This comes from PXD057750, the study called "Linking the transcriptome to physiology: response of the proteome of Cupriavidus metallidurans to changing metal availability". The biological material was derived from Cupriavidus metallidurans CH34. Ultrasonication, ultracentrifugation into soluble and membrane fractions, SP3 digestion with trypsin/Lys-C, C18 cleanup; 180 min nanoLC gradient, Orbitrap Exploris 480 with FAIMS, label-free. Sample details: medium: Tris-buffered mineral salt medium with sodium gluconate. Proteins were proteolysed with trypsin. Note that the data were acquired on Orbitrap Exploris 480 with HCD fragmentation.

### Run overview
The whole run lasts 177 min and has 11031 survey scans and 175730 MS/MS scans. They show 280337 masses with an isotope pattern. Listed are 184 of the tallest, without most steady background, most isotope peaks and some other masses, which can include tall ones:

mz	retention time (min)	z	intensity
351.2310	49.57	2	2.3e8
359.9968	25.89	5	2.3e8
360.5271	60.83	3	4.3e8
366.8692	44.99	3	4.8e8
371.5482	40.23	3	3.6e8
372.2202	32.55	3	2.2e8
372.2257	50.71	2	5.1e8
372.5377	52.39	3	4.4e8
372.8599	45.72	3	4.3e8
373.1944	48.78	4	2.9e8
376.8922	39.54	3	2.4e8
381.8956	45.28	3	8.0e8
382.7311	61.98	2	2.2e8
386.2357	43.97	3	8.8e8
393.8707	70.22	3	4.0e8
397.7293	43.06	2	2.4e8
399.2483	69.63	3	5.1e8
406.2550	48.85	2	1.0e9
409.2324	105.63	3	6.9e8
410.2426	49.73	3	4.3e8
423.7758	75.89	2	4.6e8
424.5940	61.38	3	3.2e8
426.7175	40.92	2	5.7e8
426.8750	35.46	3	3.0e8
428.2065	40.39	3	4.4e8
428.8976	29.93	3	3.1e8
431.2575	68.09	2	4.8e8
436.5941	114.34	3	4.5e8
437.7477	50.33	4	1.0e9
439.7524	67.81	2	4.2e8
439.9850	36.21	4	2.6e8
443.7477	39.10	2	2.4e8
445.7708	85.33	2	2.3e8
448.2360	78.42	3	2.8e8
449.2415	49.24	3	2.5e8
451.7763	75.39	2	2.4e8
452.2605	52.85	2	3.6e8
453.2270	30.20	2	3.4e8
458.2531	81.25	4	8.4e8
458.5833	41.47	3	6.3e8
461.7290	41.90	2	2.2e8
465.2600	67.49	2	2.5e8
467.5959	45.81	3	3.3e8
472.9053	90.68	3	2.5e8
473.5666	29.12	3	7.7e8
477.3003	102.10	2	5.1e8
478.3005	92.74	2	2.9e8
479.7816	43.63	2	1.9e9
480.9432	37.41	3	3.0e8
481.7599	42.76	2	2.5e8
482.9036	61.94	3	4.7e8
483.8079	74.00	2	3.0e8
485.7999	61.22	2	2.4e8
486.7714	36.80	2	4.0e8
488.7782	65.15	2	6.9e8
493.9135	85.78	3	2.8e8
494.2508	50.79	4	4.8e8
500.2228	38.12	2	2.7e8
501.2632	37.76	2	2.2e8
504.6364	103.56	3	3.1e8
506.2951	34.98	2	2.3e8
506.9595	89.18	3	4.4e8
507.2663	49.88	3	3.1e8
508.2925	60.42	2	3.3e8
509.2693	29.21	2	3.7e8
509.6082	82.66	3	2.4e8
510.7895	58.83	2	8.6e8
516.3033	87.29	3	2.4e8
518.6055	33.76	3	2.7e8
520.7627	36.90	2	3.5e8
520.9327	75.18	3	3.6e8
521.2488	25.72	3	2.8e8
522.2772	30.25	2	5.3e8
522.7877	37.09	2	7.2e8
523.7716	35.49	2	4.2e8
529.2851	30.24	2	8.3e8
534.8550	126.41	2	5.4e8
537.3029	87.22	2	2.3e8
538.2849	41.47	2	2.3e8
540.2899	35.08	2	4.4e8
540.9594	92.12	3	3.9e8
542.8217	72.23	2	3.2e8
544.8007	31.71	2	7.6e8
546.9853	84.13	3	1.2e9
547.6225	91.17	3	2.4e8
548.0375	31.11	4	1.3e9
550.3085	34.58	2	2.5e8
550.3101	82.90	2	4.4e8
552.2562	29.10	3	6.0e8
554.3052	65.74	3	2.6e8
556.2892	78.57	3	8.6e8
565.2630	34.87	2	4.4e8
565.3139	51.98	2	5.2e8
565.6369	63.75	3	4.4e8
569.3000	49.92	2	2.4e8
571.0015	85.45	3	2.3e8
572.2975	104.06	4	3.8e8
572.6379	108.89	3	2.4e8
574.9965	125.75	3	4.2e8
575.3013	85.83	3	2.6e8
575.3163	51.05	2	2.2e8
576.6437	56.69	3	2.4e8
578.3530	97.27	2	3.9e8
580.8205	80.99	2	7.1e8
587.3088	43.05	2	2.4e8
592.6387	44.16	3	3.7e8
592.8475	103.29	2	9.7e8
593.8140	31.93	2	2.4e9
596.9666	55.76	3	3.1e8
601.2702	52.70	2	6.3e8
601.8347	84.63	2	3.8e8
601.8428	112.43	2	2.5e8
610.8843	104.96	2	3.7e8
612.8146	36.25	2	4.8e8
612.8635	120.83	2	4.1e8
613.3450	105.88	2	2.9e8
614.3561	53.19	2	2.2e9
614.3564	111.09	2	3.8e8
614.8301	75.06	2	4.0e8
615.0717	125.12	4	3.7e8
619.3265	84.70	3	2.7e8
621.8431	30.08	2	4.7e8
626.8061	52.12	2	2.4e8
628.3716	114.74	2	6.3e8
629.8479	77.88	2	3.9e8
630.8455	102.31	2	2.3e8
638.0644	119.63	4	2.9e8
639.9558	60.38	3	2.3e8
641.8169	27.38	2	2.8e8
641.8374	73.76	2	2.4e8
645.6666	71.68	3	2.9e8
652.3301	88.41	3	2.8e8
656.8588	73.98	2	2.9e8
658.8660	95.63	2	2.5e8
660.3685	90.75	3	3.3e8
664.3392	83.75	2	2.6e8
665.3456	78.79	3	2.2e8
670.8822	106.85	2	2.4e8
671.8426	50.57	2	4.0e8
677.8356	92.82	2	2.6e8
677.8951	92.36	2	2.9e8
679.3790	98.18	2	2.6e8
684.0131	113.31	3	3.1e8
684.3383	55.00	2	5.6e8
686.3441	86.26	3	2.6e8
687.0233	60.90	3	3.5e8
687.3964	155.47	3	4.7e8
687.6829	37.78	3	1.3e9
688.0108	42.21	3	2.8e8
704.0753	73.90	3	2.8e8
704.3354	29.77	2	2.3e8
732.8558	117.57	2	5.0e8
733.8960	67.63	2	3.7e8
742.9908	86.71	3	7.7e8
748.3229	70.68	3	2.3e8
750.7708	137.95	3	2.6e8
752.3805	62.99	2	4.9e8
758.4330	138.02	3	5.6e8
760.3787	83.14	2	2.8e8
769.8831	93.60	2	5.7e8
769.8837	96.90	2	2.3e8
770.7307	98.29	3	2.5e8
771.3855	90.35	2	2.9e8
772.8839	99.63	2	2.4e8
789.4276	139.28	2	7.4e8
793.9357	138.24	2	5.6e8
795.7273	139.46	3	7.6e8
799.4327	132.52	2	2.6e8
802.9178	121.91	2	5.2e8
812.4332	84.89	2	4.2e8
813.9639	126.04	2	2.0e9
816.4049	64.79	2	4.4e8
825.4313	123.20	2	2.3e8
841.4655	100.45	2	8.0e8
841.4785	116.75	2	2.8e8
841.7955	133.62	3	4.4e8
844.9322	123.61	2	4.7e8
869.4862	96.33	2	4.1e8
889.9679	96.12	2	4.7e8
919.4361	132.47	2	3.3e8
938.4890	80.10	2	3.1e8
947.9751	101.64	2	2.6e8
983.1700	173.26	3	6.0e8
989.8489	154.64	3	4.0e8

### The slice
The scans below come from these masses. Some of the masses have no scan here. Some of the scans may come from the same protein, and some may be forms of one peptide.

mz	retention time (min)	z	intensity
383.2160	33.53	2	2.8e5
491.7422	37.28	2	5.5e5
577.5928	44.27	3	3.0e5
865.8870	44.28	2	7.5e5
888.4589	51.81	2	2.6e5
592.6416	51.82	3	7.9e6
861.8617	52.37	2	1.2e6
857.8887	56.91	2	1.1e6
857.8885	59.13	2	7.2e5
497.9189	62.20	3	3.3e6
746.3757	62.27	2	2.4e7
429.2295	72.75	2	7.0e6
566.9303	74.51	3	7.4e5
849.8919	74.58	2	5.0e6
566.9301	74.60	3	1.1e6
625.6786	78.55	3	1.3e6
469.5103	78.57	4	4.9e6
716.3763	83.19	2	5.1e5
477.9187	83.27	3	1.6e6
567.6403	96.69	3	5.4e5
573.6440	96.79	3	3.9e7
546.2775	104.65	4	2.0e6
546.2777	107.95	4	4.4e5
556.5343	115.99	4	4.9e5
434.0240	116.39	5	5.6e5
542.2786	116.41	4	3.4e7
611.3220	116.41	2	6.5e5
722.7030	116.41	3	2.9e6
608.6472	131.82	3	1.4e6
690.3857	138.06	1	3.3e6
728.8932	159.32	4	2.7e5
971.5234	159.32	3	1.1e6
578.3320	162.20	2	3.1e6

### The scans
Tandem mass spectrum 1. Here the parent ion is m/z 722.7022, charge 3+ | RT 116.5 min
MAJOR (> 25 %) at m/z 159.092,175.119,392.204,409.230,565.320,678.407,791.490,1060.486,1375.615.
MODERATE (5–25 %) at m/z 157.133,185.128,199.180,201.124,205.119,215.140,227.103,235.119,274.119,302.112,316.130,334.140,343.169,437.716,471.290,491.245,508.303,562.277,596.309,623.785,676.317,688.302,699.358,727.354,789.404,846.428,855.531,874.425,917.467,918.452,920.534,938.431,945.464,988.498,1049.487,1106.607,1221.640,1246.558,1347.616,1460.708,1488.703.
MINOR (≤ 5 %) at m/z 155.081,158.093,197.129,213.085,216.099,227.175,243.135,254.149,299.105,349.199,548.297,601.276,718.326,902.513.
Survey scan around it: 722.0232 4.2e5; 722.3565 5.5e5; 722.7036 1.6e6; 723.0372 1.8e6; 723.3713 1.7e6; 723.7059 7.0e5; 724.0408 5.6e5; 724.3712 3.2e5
Best candidate: GERPGVMFADWELIGVPHR
ID confidence: 99%
Assigned peaks: 565.320 (y5); 1060.486 (b10); 159.092 (imm(W)); 678.407 (y6); 409.230 (y3); 791.490 (y7); 175.119 (y1); 1375.615 (b12); 392.204 (y3-NH3); 920.534 (y8); 1246.558 (b11); 727.354 (b7); 688.302 (b12²⁺); 945.464 (b9); 874.425 (b8); 508.303 (y4); 596.309 (b6); 343.169 (b3); 316.130 (internal-WE); 235.119 (internal-PH); 917.467 (a9); 1488.703 (b13); 1106.607 (y9); 623.785 (b11²⁺); 1221.640 (y10); 274.119 (internal-DW-CO); 199.180 (internal-LI-CO); 846.428 (a8); 1460.708 (a13); 215.140 (internal-EL-CO); 1347.616 (a12); 334.140 (internal-FAD); 699.358 (a7); 302.112 (internal-DW); 205.119 (y3²⁺); 437.716 (b8²⁺); 227.175 (internal-LI); 243.135 (internal-EL); 197.129 (internal-VP); 902.513 (y8-H2O); 155.081 (internal-PG); 158.093 (y1-NH3); 254.149 (internal-PGV); 548.297 (y5-NH3)

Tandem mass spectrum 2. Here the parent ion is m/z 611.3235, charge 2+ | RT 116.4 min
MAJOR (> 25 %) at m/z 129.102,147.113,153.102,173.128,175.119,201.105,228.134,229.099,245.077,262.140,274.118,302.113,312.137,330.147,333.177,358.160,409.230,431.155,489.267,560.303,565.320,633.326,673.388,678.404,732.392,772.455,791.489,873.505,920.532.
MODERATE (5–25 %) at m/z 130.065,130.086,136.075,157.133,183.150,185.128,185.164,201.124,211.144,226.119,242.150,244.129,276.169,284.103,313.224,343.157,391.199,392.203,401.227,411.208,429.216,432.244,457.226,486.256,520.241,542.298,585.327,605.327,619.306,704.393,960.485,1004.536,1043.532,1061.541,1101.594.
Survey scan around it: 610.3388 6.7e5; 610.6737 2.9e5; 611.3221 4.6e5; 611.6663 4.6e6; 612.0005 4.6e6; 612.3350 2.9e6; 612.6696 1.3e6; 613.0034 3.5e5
Relative to scan 1, the neutral mass is about 944.45 Da lighter. The two peak together, so the shorter may have broken off the longer in the ion source. The peaks in common include scan 1's y1, y3, y5, y6, y7 and y8. Moved by the same mass: that scan's b11 to 302.113 (b2 here), b12 to 431.155 (b3 here).
Best candidate: DWELIGVPHR
ID confidence: 99%
Assigned peaks: 565.320 (y5); 302.113 (b2); 274.118 (a2); 678.404 (y6); 431.155 (b3); 791.489 (y7); 175.119 (y1); 409.230 (y3); 920.532 (y8); 392.203 (y3-NH3); 542.298 (internal-WELI); 429.216 (internal-WEL); 284.103 (b2-H2O)

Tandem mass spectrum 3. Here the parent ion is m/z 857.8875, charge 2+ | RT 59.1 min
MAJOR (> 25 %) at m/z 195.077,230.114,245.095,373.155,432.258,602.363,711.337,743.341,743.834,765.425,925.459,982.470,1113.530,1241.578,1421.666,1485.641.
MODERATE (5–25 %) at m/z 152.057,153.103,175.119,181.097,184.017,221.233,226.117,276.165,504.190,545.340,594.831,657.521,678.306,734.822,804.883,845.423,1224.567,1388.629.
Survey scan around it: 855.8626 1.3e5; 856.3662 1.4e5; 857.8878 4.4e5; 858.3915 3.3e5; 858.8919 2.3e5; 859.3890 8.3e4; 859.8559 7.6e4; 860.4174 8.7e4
Best candidate: TQPM[Oxidation]QMGC[Carbamidomethyl]YGIGVTR
ID confidence: 99%
Assigned peaks: 982.470 (y9); 1421.666 (y13-CH4SO); 1113.530 (y10); 1241.578 (y11); 245.095 (internal-PM[Oxidation]); 743.341 (y13²⁺); 230.114 (b2); 373.155 (internal-QPM[Oxidation]); 432.258 (y4); 925.459 (y8); 765.425 (y7); 602.363 (y6); 711.337 (y13-CH4SO²⁺); 1224.567 (y11-NH3); 276.165 (y2); 1388.629 (y12); 175.119 (y1); 545.340 (y5); 226.117 (internal-QP); 734.822 (y13-NH3²⁺)

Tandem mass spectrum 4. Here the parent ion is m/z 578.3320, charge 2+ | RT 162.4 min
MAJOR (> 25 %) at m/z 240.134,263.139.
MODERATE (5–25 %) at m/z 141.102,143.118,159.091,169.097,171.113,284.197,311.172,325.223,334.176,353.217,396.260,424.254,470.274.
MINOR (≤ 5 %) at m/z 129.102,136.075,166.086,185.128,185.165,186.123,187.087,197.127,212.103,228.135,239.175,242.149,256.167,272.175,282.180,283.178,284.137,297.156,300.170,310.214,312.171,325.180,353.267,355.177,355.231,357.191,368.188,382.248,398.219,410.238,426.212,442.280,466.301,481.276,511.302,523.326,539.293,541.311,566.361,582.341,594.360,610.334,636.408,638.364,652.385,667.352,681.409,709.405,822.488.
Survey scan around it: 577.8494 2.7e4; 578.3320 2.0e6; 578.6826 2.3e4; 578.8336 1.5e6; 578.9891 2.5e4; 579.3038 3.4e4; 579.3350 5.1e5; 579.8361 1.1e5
Best candidate: GIIWPAAIAPF
ID confidence: 99%
Assigned peaks: 263.139 (y2); 240.134 (internal-PAA); 159.091 (imm(W)); 353.217 (internal-PAAI); 424.254 (internal-PAAIA); 143.118 (a2); 169.097 (internal-PA); 171.113 (b2); 284.197 (b3); 141.102 (internal-PA-CO); 334.176 (y3); 470.274 (b4); 300.170 (internal-IW); 426.212 (internal-WPAA); 709.405 (b7); 355.177 (internal-WPA); 272.175 (internal-IW-CO); 185.128 (internal-AI); 166.086 (y1); 256.167 (internal-AAI); 442.280 (a4); 681.409 (a7); 284.137 (internal-WP); 282.180 (internal-IAP); 638.364 (b6); 822.488 (b8)

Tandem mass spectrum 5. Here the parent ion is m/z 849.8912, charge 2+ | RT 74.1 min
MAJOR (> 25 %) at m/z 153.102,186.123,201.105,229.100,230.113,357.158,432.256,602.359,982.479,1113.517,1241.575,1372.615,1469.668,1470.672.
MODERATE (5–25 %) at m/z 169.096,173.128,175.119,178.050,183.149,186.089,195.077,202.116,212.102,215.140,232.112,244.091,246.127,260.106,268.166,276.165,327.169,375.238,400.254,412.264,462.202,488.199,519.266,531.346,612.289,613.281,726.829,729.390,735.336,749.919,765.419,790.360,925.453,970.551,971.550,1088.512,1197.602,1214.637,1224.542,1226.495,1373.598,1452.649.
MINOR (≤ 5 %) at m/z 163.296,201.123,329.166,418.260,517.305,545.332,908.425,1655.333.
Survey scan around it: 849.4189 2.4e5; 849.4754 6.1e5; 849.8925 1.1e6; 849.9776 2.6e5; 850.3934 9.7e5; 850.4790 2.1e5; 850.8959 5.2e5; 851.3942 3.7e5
Against scan 3, this peptide measures about 15.99 Da lighter. Recurring here: that scan's y4, y5, y6, y7, y8, y9, y10 and y11. Moved by the same mass, divided by the ion's charge: that scan's y12 to 1372.615, y13²⁺ to 735.336.
Best candidate: TQPMQMGC[Carbamidomethyl]YGIGVTR
ID confidence: 99%
Assigned peaks: 1470.672 (y13+i); 1469.668 (y13); 982.479 (y9); 357.158 (internal-QPM); 1113.517 (y10); 1241.575 (y11); 230.113 (b2); 201.105 (internal-PM-CO); 229.100 (internal-PM); 432.256 (y4); 602.359 (y6); 1372.615 (y12); 765.419 (y7); 175.119 (y1); 1224.542 (y11-NH3); 612.289 (y11-H2O²⁺); 735.336 (y13²⁺); 925.453 (y8); 260.106 (internal-MQ); 276.165 (y2); 212.102 (b2-H2O); 488.199 (internal-PMQM); 173.128 (internal-VT-CO); 726.829 (y13-NH3²⁺); 327.169 (b3); 202.116 (a2); 375.238 (y3); 790.360 (y14-H2O²⁺); 232.112 (internal-MQ-CO); 1452.649 (y13-NH3); 545.332 (y5); 201.123 (internal-VT); 908.425 (y8-NH3)

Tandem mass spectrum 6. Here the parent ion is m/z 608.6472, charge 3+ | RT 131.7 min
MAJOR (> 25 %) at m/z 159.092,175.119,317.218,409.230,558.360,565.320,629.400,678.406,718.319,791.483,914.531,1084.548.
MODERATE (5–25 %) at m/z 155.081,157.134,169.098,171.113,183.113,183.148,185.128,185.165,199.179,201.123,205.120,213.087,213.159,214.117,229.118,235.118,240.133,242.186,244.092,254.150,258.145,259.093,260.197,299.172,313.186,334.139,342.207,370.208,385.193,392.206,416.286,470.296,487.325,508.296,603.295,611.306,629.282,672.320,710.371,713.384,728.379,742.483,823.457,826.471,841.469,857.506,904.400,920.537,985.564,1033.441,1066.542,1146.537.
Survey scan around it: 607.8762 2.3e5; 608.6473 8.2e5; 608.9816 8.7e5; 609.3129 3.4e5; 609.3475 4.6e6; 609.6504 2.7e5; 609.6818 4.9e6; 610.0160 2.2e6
Against scan 1, the neutral mass is about 342.16 Da lighter. Recurring here: that scan's y1, y3, y3²⁺, y4, y5, y6, y7 and y8. Shifted by that mass: that scan's b6 to 254.150 (b3 here), b7 to 385.193 (b4 here), b9 to 603.295 (b6 here), b10 to 718.319 (b7 here), b11 to 904.400 (b8 here).
Best candidate: PGVMFADWELIGVPHR
ID confidence: 99%
Assigned peaks: 565.320 (y5); 678.406 (y6); 409.230 (y3); 175.119 (y1); 159.092 (imm(W)); 718.319 (b7); 791.483 (y7); 254.150 (b3); 392.206 (y3-NH3); 1033.441 (b9); 155.081 (b2); 603.295 (b6); 904.400 (b8); 385.193 (b4); 205.120 (y3²⁺); 508.296 (y4); 334.139 (internal-FAD); 920.537 (y8); 1146.537 (b10)

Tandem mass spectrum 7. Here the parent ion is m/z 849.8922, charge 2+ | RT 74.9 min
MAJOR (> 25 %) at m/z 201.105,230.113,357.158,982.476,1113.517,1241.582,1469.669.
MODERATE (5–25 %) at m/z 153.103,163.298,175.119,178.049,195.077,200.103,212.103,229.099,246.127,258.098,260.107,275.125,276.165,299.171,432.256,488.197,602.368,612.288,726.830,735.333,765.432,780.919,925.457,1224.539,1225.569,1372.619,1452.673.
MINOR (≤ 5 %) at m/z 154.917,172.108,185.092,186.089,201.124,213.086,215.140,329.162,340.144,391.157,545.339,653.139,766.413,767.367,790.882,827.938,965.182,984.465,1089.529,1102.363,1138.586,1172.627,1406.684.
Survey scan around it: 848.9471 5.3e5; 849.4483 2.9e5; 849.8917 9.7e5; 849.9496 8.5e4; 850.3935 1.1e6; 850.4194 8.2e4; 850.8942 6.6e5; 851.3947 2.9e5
Same precursor as scan 5. The peaks in common include that scan's y7, y8, y9, y10, y11, y12, y13 and y13²⁺.
Best candidate: TQPMQMGC[Carbamidomethyl]YGIGVTR
ID confidence: 99%
Assigned peaks: 1469.669 (y13); 982.476 (y9); 1113.517 (y10); 357.158 (internal-QPM); 230.113 (b2); 1241.582 (y11); 201.105 (internal-PM-CO); 229.099 (internal-PM); 1372.619 (y12); 432.256 (y4); 735.333 (y13²⁺); 175.119 (y1); 1224.539 (y11-NH3); 765.432 (y7); 602.368 (y6); 925.457 (y8); 612.288 (y11-H2O²⁺); 260.107 (internal-MQ); 276.165 (y2); 488.197 (internal-PMQM); 299.171 (a3); 726.830 (y13-NH3²⁺); 212.103 (b2-H2O); 213.086 (b2-NH3); 201.124 (internal-VT); 545.339 (y5)

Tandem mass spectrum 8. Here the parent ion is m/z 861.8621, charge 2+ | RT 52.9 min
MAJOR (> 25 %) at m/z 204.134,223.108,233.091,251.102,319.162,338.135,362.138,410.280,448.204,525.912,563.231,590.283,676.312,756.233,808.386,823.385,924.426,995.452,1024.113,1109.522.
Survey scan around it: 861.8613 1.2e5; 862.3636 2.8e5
Best candidate: YSESM[Oxidation]NATFLDEN[Deamidated]GK
ID confidence: 99%
Assigned peaks: 924.426 (y8); 676.312 (y6); 319.162 (y3); 563.231 (y5); 823.385 (y7); 223.108 (a2); 204.134 (y2); 233.091 (b2-H2O); 448.204 (y4); 1109.522 (y10); 251.102 (b2); 362.138 (b3-H2O)

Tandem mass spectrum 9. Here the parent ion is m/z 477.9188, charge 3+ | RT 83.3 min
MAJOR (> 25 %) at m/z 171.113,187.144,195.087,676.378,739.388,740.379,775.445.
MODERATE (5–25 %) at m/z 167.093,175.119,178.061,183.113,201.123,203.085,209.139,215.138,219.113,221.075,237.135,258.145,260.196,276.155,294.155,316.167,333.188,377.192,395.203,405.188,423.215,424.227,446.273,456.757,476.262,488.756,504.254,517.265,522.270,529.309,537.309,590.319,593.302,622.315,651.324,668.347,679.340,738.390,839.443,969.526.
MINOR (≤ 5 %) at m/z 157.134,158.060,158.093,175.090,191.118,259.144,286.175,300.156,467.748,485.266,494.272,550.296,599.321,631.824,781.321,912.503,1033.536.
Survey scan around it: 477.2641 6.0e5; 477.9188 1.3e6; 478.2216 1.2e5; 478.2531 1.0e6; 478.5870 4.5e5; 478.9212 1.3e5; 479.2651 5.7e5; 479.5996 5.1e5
Best candidate: GIEVGHVFM[Oxidation]LGTR
ID confidence: 99%
Assigned peaks: 676.378 (y6-CH4SO); 775.445 (y7-CH4SO); 740.379 (y6); 171.113 (b2); 294.155 (internal-VGH); 839.443 (b8); 175.119 (y1); 333.188 (y3); 446.273 (y4); 529.309 (y5-CH4SO); 969.526 (y9-CH4SO); 456.757 (y8-CH4SO²⁺); 488.756 (y8²⁺); 517.265 (y9²⁺); 622.315 (y11-H2O²⁺); 593.302 (b6); 158.093 (y1-NH3); 485.266 (y9-CH4SO²⁺); 259.144 (y2-NH3); 300.156 (b3); 1033.536 (y9); 912.503 (y8-CH4SO)

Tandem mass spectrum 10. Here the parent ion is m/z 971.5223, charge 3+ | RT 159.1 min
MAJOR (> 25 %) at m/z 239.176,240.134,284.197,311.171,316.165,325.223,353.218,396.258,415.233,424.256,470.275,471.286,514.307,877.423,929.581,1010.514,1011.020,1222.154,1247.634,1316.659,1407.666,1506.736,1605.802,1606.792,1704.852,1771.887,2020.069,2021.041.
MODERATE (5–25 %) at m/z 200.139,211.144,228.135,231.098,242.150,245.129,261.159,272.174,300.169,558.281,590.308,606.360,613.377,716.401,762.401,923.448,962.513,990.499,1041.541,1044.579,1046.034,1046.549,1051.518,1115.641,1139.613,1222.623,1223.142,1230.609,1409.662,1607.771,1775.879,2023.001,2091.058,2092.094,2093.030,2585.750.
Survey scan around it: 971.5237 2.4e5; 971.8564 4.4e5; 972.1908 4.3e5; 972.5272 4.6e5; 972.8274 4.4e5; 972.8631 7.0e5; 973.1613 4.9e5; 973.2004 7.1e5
Relative to scan 4, the neutral mass is about 1756.90 Da heavier. Recurring here: that scan's b3 and b4. Moved by the same mass: scan 4's y3 to 2091.058 (y19 here).
Best candidate: GIIWPAAIAPFAVVVC[Carbamidomethyl]PVGYDRNEAVK
ID confidence: 90%
Assigned peaks: 240.134 (internal-PAA); 284.197 (b3); 1247.634 (y11); 1407.666 (y12); 1011.020 (y18²⁺+i); 1506.736 (y13); 353.218 (internal-PAAI); 316.165 (internal-APF); 1606.792 (y14+i); 1010.514 (y18²⁺); 470.275 (b4); 1605.802 (y14); 424.256 (internal-PAAIA); 1222.154 (y23²⁺); 1704.852 (y15); 1051.518 (y9); 716.401 (y6); 1046.034 (y19²⁺); 1775.879 (y16); 1230.609 (y11-NH3); 2091.058 (y19)
Looks chimeric with: VAIMAFGSMVHPALTAAEQLDATVANMR (3+), giving 415.233 (b4); 590.308 (y5); 877.423 (y8); 990.499 (y9); 1771.887 (y17)

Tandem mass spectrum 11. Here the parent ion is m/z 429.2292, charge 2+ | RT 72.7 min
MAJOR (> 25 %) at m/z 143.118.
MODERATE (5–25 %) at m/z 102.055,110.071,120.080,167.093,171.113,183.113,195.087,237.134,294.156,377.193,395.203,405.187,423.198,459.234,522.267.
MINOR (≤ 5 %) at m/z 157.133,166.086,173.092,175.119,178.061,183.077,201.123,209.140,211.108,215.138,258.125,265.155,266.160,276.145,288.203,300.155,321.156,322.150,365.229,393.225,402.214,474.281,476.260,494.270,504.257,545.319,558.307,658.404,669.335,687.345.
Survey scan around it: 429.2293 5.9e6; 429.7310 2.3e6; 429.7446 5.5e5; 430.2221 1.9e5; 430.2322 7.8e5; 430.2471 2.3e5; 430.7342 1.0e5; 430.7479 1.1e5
Compared with scan 9, the neutral mass is about 574.29 Da lighter. The peaks in common include scan 9's b2 and b3. Shifted by that mass: scan 9's y6 to 166.086 (y1 here), y9 to 459.234 (y4 here).
Best candidate: GIEVGHVF
ID confidence: 99%
Assigned peaks: 143.118 (a2); 294.156 (internal-VGH); 171.113 (b2); 195.087 (internal-GH); 423.198 (internal-EVGH); 110.071 (imm(H)); 459.234 (y4); 167.093 (internal-GH-CO); 120.080 (imm(F)); 102.055 (imm(E)); 237.134 (internal-HV); 687.345 (y6); 393.225 (internal-VGHV); 402.214 (y3); 558.307 (y5); 669.335 (y6-H2O); 209.140 (internal-HV-CO); 166.086 (y1); 300.155 (b3); 265.155 (y2)

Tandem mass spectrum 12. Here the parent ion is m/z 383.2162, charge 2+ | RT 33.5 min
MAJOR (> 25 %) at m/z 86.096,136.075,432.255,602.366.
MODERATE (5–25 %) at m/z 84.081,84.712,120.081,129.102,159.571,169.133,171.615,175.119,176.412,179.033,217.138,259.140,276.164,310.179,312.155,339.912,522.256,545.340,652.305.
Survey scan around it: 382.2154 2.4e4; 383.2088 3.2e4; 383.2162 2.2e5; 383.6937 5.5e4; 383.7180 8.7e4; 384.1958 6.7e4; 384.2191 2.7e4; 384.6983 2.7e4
Against scan 5, this peptide measures about 933.35 Da lighter. Recurring here: that scan's y1, y2, y4, y5 and y6.
Best candidate: YGIGVTR
ID confidence: 99%
Assigned peaks: 86.096 (imm(L/I)); 136.075 (imm(Y)); 602.366 (y6); 432.255 (y4); 545.340 (y5); 175.119 (y1); 259.140 (y2-NH3); 276.164 (y2)

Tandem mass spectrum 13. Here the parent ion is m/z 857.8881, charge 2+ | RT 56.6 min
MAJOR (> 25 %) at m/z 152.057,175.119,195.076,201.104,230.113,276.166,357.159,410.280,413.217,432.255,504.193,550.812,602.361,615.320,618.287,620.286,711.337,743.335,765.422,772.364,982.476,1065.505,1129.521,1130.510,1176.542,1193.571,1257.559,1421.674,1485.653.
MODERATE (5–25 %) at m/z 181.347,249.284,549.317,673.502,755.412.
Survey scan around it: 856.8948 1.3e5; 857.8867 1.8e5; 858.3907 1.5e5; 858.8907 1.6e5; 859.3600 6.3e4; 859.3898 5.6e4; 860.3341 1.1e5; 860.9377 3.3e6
The same precursor as scan 3, but 3 min earlier. A modification may sit on another residue here, which would move the fragments between the two sites. Recurring here: that scan's b2, y1, y2, y4, y6, y7, y9 and y13²⁺.
Best candidate: TQPMQM[Oxidation]GC[Carbamidomethyl]YGIGVTR
ID confidence: 99%
Assigned peaks: 982.476 (y9); 743.335 (y13²⁺); 230.113 (b2); 432.255 (y4); 175.119 (y1); 357.159 (internal-QPM); 1193.571 (y11-CH4SO); 1065.505 (y10-CH4SO); 602.361 (y6); 1485.653 (y13); 620.286 (y11-H2O²⁺); 711.337 (y13-CH4SO²⁺); 1257.559 (y11); 504.193 (internal-PMQM[Oxidation]); 765.422 (y7); 276.166 (y2)

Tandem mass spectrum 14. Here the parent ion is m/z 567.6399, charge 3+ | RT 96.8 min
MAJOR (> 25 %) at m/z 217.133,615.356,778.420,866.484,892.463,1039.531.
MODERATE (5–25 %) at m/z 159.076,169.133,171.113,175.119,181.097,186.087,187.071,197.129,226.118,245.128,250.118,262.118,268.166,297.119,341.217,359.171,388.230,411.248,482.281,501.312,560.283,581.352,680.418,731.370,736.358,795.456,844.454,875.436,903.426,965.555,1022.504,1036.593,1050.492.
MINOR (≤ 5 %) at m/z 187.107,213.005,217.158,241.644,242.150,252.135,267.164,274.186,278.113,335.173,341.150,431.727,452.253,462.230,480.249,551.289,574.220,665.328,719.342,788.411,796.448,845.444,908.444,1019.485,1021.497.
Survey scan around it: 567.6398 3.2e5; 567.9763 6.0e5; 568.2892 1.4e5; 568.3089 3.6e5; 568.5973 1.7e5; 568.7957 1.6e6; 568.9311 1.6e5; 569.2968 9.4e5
Best candidate: DAQAT[Dehydrated]PVAVADVVAHVR
ID confidence: 65%
Other candidates: D[Dehydrated]AQATPVAVADVVAHVR (15%)
The peaks do not settle the modification site.
Assigned peaks for the leading candidate: 778.420 (y7-NH3); 866.484 (y8); 159.076 (a2); 1036.593 (y10); 581.352 (y5); 175.119 (y1); 482.281 (y4); 680.418 (y6); 795.456 (y7); 965.555 (y9); 187.071 (b2); 736.358 (b8); 268.166 (internal-PVA); 411.248 (y3); 297.119 (b3-H2O); 341.217 (internal-VAVA); 719.342 (b8-NH3); 1021.497 (b11); 241.644 (y4²⁺); 242.150 (internal-AVA); 252.135 (internal-AT[Dehydrated]P); 665.328 (b7); 274.186 (y2)

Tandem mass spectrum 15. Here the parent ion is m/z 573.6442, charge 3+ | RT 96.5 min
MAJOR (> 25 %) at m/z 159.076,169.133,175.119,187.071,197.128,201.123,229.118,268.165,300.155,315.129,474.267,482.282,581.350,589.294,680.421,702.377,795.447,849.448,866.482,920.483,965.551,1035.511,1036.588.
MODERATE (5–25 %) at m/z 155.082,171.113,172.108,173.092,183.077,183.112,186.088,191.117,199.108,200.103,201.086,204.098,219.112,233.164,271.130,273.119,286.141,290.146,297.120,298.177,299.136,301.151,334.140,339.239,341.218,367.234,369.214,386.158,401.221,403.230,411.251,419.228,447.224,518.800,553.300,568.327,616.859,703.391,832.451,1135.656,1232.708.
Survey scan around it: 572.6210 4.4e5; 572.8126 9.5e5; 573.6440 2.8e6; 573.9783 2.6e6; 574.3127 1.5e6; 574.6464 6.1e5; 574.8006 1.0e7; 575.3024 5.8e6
Best candidate: DAQATPVAVADVVAHVR
ID confidence: 99%
Assigned peaks: 866.482 (y8); 159.076 (a2); 1036.588 (y10); 849.448 (y8-NH3); 169.133 (internal-PV-CO); 268.165 (internal-PVA); 175.119 (y1); 187.071 (b2); 795.447 (y7); 965.551 (y9); 197.128 (internal-PV); 581.350 (y5); 482.282 (y4); 315.129 (b3); 680.421 (y6); 616.859 (y12²⁺); 171.113 (internal-VA); 1135.656 (y11); 200.103 (internal-AQ); 367.234 (internal-PVAV); 518.800 (y10²⁺); 1232.708 (y12); 173.092 (internal-AT); 553.300 (internal-PVAVAD); 341.218 (internal-VAVA); 369.214 (internal-ATPV); 199.108 (internal-TP); 568.327 (y11²⁺); 155.082 (internal-AT-H2O); 298.177 (internal-TPV); 297.120 (b3-H2O); 286.141 (internal-VAD); 301.151 (internal-QAT); 172.108 (internal-AQ-CO)

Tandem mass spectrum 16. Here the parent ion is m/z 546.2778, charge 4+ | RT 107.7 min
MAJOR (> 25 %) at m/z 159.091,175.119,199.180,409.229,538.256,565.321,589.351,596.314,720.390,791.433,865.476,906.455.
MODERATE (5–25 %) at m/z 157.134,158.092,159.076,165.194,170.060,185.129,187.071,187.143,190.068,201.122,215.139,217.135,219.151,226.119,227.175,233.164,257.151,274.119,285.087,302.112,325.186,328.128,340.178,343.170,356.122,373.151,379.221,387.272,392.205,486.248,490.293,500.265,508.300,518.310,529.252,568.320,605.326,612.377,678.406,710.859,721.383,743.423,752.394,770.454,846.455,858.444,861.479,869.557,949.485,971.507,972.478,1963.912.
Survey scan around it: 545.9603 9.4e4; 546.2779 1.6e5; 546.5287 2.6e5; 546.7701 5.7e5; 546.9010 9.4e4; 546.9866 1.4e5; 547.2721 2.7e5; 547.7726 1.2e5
Relative to scan 1, this peptide measures about 16.00 Da heavier. The peaks in common include that scan's b3, b6, y1, y3, y4, y5 and y6.
Best candidate: GERPGVM[Oxidation]FADWELIGVPHR
ID confidence: 90%
Assigned peaks: 159.091 (imm(W)); 175.119 (y1); 565.321 (y5); 409.229 (y3); 596.314 (b6); 678.406 (y6); 568.320 (a6); 508.300 (y4); 187.071 (b2); 392.205 (y3-NH3); 159.076 (a2); 343.170 (b3); 373.151 (internal-ADW); 158.092 (y1-NH3)

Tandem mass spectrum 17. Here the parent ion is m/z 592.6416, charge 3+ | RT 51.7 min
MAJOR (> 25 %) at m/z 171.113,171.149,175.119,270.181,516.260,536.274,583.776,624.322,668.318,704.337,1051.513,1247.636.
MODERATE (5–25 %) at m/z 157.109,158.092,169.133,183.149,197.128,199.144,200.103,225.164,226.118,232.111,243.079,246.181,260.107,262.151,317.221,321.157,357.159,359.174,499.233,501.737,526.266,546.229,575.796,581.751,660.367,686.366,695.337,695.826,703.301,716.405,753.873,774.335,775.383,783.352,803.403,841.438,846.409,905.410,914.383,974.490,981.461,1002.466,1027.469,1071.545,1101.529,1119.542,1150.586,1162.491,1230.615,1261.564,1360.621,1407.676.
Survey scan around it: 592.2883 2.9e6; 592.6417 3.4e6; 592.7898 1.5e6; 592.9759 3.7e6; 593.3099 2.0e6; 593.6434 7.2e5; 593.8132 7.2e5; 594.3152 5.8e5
Against scan 10, the neutral mass is about 1136.64 Da lighter. The peaks in common include scan 10's y6, y9, y11 and y12.
Best candidate: AVVVC[Carbamidomethyl]PVGYDRNEAVK
ID confidence: 99%
Assigned peaks: 171.113 (b2); 624.322 (y11²⁺); 1247.636 (y11); 704.337 (y12²⁺); 171.149 (internal-VV-CO); 1051.513 (y9); 270.181 (b3); 169.133 (internal-PV-CO); 199.144 (internal-VV); 260.107 (internal-VC[Carbamidomethyl]); 357.159 (internal-VC[Carbamidomethyl]P); 753.873 (y13²⁺); 1150.586 (y10); 359.174 (internal-VVC[Carbamidomethyl]); 803.403 (y14²⁺); 716.405 (y6); 246.181 (y2); 695.826 (y12-NH3²⁺); 197.128 (internal-PV); 232.111 (internal-VC[Carbamidomethyl]-CO); 575.796 (y10²⁺); 1407.676 (y12); 526.266 (y9²⁺); 317.221 (y3); 1230.615 (y11-NH3); 695.337 (y12-H2O²⁺)

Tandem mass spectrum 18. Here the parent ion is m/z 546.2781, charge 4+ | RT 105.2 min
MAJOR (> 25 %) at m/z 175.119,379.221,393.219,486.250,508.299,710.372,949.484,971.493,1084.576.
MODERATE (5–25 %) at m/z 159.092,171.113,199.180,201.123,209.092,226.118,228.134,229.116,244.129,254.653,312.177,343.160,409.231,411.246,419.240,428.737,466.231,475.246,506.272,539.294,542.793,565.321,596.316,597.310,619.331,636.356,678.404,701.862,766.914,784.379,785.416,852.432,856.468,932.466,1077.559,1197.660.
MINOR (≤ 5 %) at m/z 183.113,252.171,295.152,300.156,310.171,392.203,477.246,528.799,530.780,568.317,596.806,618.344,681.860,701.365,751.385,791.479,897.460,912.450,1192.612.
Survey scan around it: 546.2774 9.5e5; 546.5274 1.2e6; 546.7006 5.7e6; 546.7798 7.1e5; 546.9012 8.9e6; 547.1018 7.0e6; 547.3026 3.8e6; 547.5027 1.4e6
The same precursor as scan 16, but 3 min earlier. Recurring here: scan 16's b6, y1, y3, y4, y5 and y6.
Best candidate: GERPGVM[Oxidation]FADWELIGVPHR
ID confidence: 90%
Assigned peaks: 508.299 (y4); 175.119 (y1); 312.177 (y2); 565.321 (y5); 409.231 (y3); 159.092 (imm(W)); 254.653 (y4²⁺); 596.316 (b6); 678.404 (y6); 897.460 (b9-CH4SO); 295.152 (y2-NH3); 568.317 (a6); 392.203 (y3-NH3)

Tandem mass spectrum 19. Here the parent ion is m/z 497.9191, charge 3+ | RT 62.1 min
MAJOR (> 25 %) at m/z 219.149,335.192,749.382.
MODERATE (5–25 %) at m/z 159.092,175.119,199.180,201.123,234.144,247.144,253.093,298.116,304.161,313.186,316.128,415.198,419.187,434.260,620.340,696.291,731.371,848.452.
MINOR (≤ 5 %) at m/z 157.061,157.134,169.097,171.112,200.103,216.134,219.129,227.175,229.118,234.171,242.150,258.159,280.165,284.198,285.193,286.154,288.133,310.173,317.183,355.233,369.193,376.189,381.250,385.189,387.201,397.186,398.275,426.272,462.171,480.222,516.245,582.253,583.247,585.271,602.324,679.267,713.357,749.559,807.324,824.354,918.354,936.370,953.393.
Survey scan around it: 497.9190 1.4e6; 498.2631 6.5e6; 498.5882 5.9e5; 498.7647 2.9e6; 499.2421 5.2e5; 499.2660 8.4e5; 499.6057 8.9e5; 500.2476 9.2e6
Best candidate: ILGAAIEQNYDER
ID confidence: 99%
Assigned peaks: 304.161 (y2); 199.180 (a2); 696.291 (y5); 175.119 (y1); 419.187 (y3); 824.354 (y6); 582.253 (y4); 426.272 (b5); 398.275 (a5); 953.393 (y7); 286.154 (y2-H2O); 807.324 (y6-NH3); 936.370 (y7-NH3); 679.267 (y5-NH3); 284.198 (b3); 227.175 (b2); 355.233 (b4)
Looks chimeric with: FVEWVTSK (2+), giving 234.144 (y2); 247.144 (b2); 335.192 (y3); 376.189 (b3); 434.260 (y4); 620.340 (y5); 749.382 (y6); 848.452 (y7)

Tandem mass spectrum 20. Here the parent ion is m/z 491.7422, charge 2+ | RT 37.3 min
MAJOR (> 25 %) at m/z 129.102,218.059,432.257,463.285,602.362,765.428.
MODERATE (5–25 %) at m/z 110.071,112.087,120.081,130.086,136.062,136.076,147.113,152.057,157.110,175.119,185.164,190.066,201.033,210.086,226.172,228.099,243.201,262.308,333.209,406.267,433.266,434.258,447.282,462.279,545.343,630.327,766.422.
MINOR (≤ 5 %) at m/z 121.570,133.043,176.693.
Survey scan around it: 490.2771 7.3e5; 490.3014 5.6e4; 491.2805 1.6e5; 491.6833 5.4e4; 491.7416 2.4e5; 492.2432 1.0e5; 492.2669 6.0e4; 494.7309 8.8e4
Against scan 12, this peptide measures about 217.05 Da heavier. Shared peaks include scan 12's y1, y4, y5 and y6.
Best candidate: GC[Carbamidomethyl]YGIGVTR
ID confidence: 99%
Assigned peaks: 602.362 (y6); 765.428 (y7); 218.059 (b2); 432.257 (y4); 136.076 (imm(Y)); 112.087 (imm(R-NH3)); 175.119 (y1); 190.066 (a2); 545.343 (y5); 157.110 (y1-H2O); 133.043 (imm(C(cam)))

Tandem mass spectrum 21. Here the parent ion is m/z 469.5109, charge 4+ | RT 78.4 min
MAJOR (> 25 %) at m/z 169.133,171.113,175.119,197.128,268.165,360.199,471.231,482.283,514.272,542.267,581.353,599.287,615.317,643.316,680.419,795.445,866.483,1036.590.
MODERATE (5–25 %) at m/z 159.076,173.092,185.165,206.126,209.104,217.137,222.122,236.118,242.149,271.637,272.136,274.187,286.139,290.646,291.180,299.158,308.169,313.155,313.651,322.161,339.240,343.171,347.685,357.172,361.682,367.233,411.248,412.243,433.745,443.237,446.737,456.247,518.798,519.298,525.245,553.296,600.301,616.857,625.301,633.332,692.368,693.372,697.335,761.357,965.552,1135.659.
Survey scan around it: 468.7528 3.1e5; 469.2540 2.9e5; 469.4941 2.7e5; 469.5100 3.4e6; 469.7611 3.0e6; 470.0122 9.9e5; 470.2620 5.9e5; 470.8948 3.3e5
Against scan 15, the neutral mass is about 156.10 Da heavier. The peaks in common include scan 15's y6, y7, y8, y9, y10, y10²⁺, y11 and y12²⁺. Shifted by that mass: scan 15's b2 to 343.171 (b3 here), b3 to 471.231 (b4 here).
Best candidate: RDAQATPVAVADVVAHVR
ID confidence: 99%
Assigned peaks: 169.133 (internal-PV-CO); 542.267 (b5); 866.483 (y8); 471.231 (b4); 482.283 (y4); 197.128 (internal-PV); 581.353 (y5); 514.272 (a5); 268.165 (internal-PVA); 1036.590 (y10); 795.445 (y7); 643.316 (b6); 171.113 (internal-VA); 680.419 (y6); 175.119 (y1); 615.317 (a6); 965.552 (y9); 343.171 (b3); 625.301 (b6-H2O); 411.248 (y3); 553.296 (internal-PVAVAD); 286.139 (internal-VAD); 236.118 (b4²⁺); 322.161 (b6²⁺); 443.237 (a4); 433.745 (y8²⁺); 313.651 (b6-NH3²⁺); 367.233 (internal-PVAV); 1135.659 (y11); 272.136 (b2); 313.155 (b6-H2O²⁺); 446.737 (b9-H2O²⁺); 518.798 (y10²⁺); 291.180 (y5²⁺); 361.682 (b7-H2O²⁺); 274.187 (y2); 308.169 (internal-VAH); 209.104 (internal-AH); 242.149 (internal-AVA); 616.857 (y12²⁺); 206.126 (y3²⁺); 271.637 (b5²⁺); 525.245 (b5-NH3); 173.092 (internal-AT)

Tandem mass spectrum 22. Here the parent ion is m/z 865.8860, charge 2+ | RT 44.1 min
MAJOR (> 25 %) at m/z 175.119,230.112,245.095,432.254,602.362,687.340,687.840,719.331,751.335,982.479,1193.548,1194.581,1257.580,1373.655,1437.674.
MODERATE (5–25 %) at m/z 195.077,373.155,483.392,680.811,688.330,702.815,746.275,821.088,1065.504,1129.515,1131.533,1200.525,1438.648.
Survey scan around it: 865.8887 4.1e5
Compared with scan 13, this peptide measures about 16.00 Da heavier. The peaks in common include that scan's b2, y1, y4, y6, y9 and y11. Shifted by that mass, divided by the ion's charge: that scan's y13²⁺ to 751.335.
Best candidate: TQPM[Oxidation]QM[Oxidation]GC[Carbamidomethyl]YGIGVTR
ID confidence: 99%
Assigned peaks: 719.331 (y13-CH4SO²⁺); 982.479 (y9); 751.335 (y13²⁺); 432.254 (y4); 230.112 (b2); 1257.580 (y11); 175.119 (y1); 602.362 (y6); 1129.515 (y10); 702.815 (y12²⁺); 373.155 (internal-QPM[Oxidation])

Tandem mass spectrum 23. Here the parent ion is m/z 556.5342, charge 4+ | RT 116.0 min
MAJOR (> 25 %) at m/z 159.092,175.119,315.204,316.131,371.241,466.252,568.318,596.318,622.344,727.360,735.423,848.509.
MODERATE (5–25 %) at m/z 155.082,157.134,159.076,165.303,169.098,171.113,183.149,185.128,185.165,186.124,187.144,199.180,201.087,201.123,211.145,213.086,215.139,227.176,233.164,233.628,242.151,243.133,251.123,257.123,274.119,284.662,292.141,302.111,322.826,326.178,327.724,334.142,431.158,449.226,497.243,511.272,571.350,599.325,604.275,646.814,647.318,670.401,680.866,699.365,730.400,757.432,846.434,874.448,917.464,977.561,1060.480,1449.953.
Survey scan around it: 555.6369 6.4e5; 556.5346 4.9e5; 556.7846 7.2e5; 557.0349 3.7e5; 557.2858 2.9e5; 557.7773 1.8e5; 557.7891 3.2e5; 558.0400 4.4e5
Against scan 1, this peptide measures about 57.02 Da heavier. Shared peaks include that scan's b6, b7, b10 and y1. Shifted by that mass, divided by the ion's charge: that scan's y3 to 466.252, y3²⁺ to 233.628, y5 to 622.344, y6 to 735.423, y7 to 848.509.
Best candidate: GERPGVMFADWELIGVPH[Carbamidomethyl]R
ID confidence: 75%
Assigned peaks: 622.344 (y5); 466.252 (y3); 159.092 (imm(W)); 596.318 (b6); 727.360 (b7); 735.423 (y6); 175.119 (y1); 568.318 (a6); 848.509 (y7); 316.131 (internal-WE); 199.180 (internal-LI-CO); 159.076 (a2); 302.111 (internal-DW); 497.243 (b5); 699.365 (a7); 431.158 (internal-DWE); 977.561 (y8); 292.141 (internal-PH[Carbamidomethyl]); 274.119 (internal-DW-CO); 233.628 (y3²⁺); 227.176 (internal-LI); 215.139 (internal-EL-CO); 334.142 (internal-FAD); 449.226 (y3-NH3); 243.133 (internal-EL); 155.082 (internal-PG); 1060.480 (b10); 171.113 (internal-IG)

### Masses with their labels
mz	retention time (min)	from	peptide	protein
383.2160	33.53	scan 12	YGIGVTR	proS
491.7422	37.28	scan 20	GC[Carbamidomethyl]YGIGVTR	proS
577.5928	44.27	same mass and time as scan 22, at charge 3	TQPM[Oxidation]QM[Oxidation]GC[Carbamidomethyl]YGIGVTR	proS
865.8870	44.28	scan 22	TQPM[Oxidation]QM[Oxidation]GC[Carbamidomethyl]YGIGVTR	proS
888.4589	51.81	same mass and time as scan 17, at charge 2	AVVVC[Carbamidomethyl]PVGYDRNEAVK	proS
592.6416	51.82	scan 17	AVVVC[Carbamidomethyl]PVGYDRNEAVK	proS
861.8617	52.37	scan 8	YSESM[Oxidation]NATFLDEN[Deamidated]GK	proS
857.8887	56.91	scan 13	TQPMQM[Oxidation]GC[Carbamidomethyl]YGIGVTR	proS
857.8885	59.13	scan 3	TQPM[Oxidation]QMGC[Carbamidomethyl]YGIGVTR	proS
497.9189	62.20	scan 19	ILGAAIEQNYDER	proS
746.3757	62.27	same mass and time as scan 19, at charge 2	ILGAAIEQNYDER	proS
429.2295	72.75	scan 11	GIEVGHVF	proS
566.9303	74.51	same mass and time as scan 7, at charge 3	TQPMQMGC[Carbamidomethyl]YGIGVTR	proS
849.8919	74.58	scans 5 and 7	TQPMQMGC[Carbamidomethyl]YGIGVTR	proS
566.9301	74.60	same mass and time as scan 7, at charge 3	TQPMQMGC[Carbamidomethyl]YGIGVTR	proS
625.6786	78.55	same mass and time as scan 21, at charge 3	RDAQATPVAVADVVAHVR	proS
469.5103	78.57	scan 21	RDAQATPVAVADVVAHVR	proS
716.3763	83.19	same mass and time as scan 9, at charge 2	GIEVGHVFM[Oxidation]LGTR	proS
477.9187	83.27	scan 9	GIEVGHVFM[Oxidation]LGTR	proS
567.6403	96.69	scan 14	DAQAT[Dehydrated]PVAVADVVAHVR (uncertain)	proS, if the peptide is right
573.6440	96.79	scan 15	DAQATPVAVADVVAHVR	proS
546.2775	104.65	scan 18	GERPGVM[Oxidation]FADWELIGVPHR	proS
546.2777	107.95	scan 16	GERPGVM[Oxidation]FADWELIGVPHR	proS
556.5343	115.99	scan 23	GERPGVMFADWELIGVPH[Carbamidomethyl]R (uncertain)	proS, if the peptide is right
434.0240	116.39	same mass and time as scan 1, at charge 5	GERPGVMFADWELIGVPHR	proS
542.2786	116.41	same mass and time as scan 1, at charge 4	GERPGVMFADWELIGVPHR	proS
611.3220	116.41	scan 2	DWELIGVPHR	proS
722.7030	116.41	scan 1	GERPGVMFADWELIGVPHR	proS
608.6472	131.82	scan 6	PGVMFADWELIGVPHR	proS
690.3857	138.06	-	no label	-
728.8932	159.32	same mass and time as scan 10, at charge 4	GIIWPAAIAPFAVVVC[Carbamidomethyl]PVGYDRNEAVK	proS
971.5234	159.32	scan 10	GIIWPAAIAPFAVVVC[Carbamidomethyl]PVGYDRNEAVK	proS
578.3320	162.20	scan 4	GIIWPAAIAPF	proS

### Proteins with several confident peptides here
- Scans 1, 2, 3, 4, 5, 6, 7, 8, 9, 10, 11, 12, 13, 15, 16, 17, 18, 19, 20, 21 and 22: 15 peptides of Proline--tRNA ligase (proS, Q1LIQ4). These scans cover residues 409-491, 514-532 and 551-568 of its 573 residues. Scans 14 and 23 may belong here too.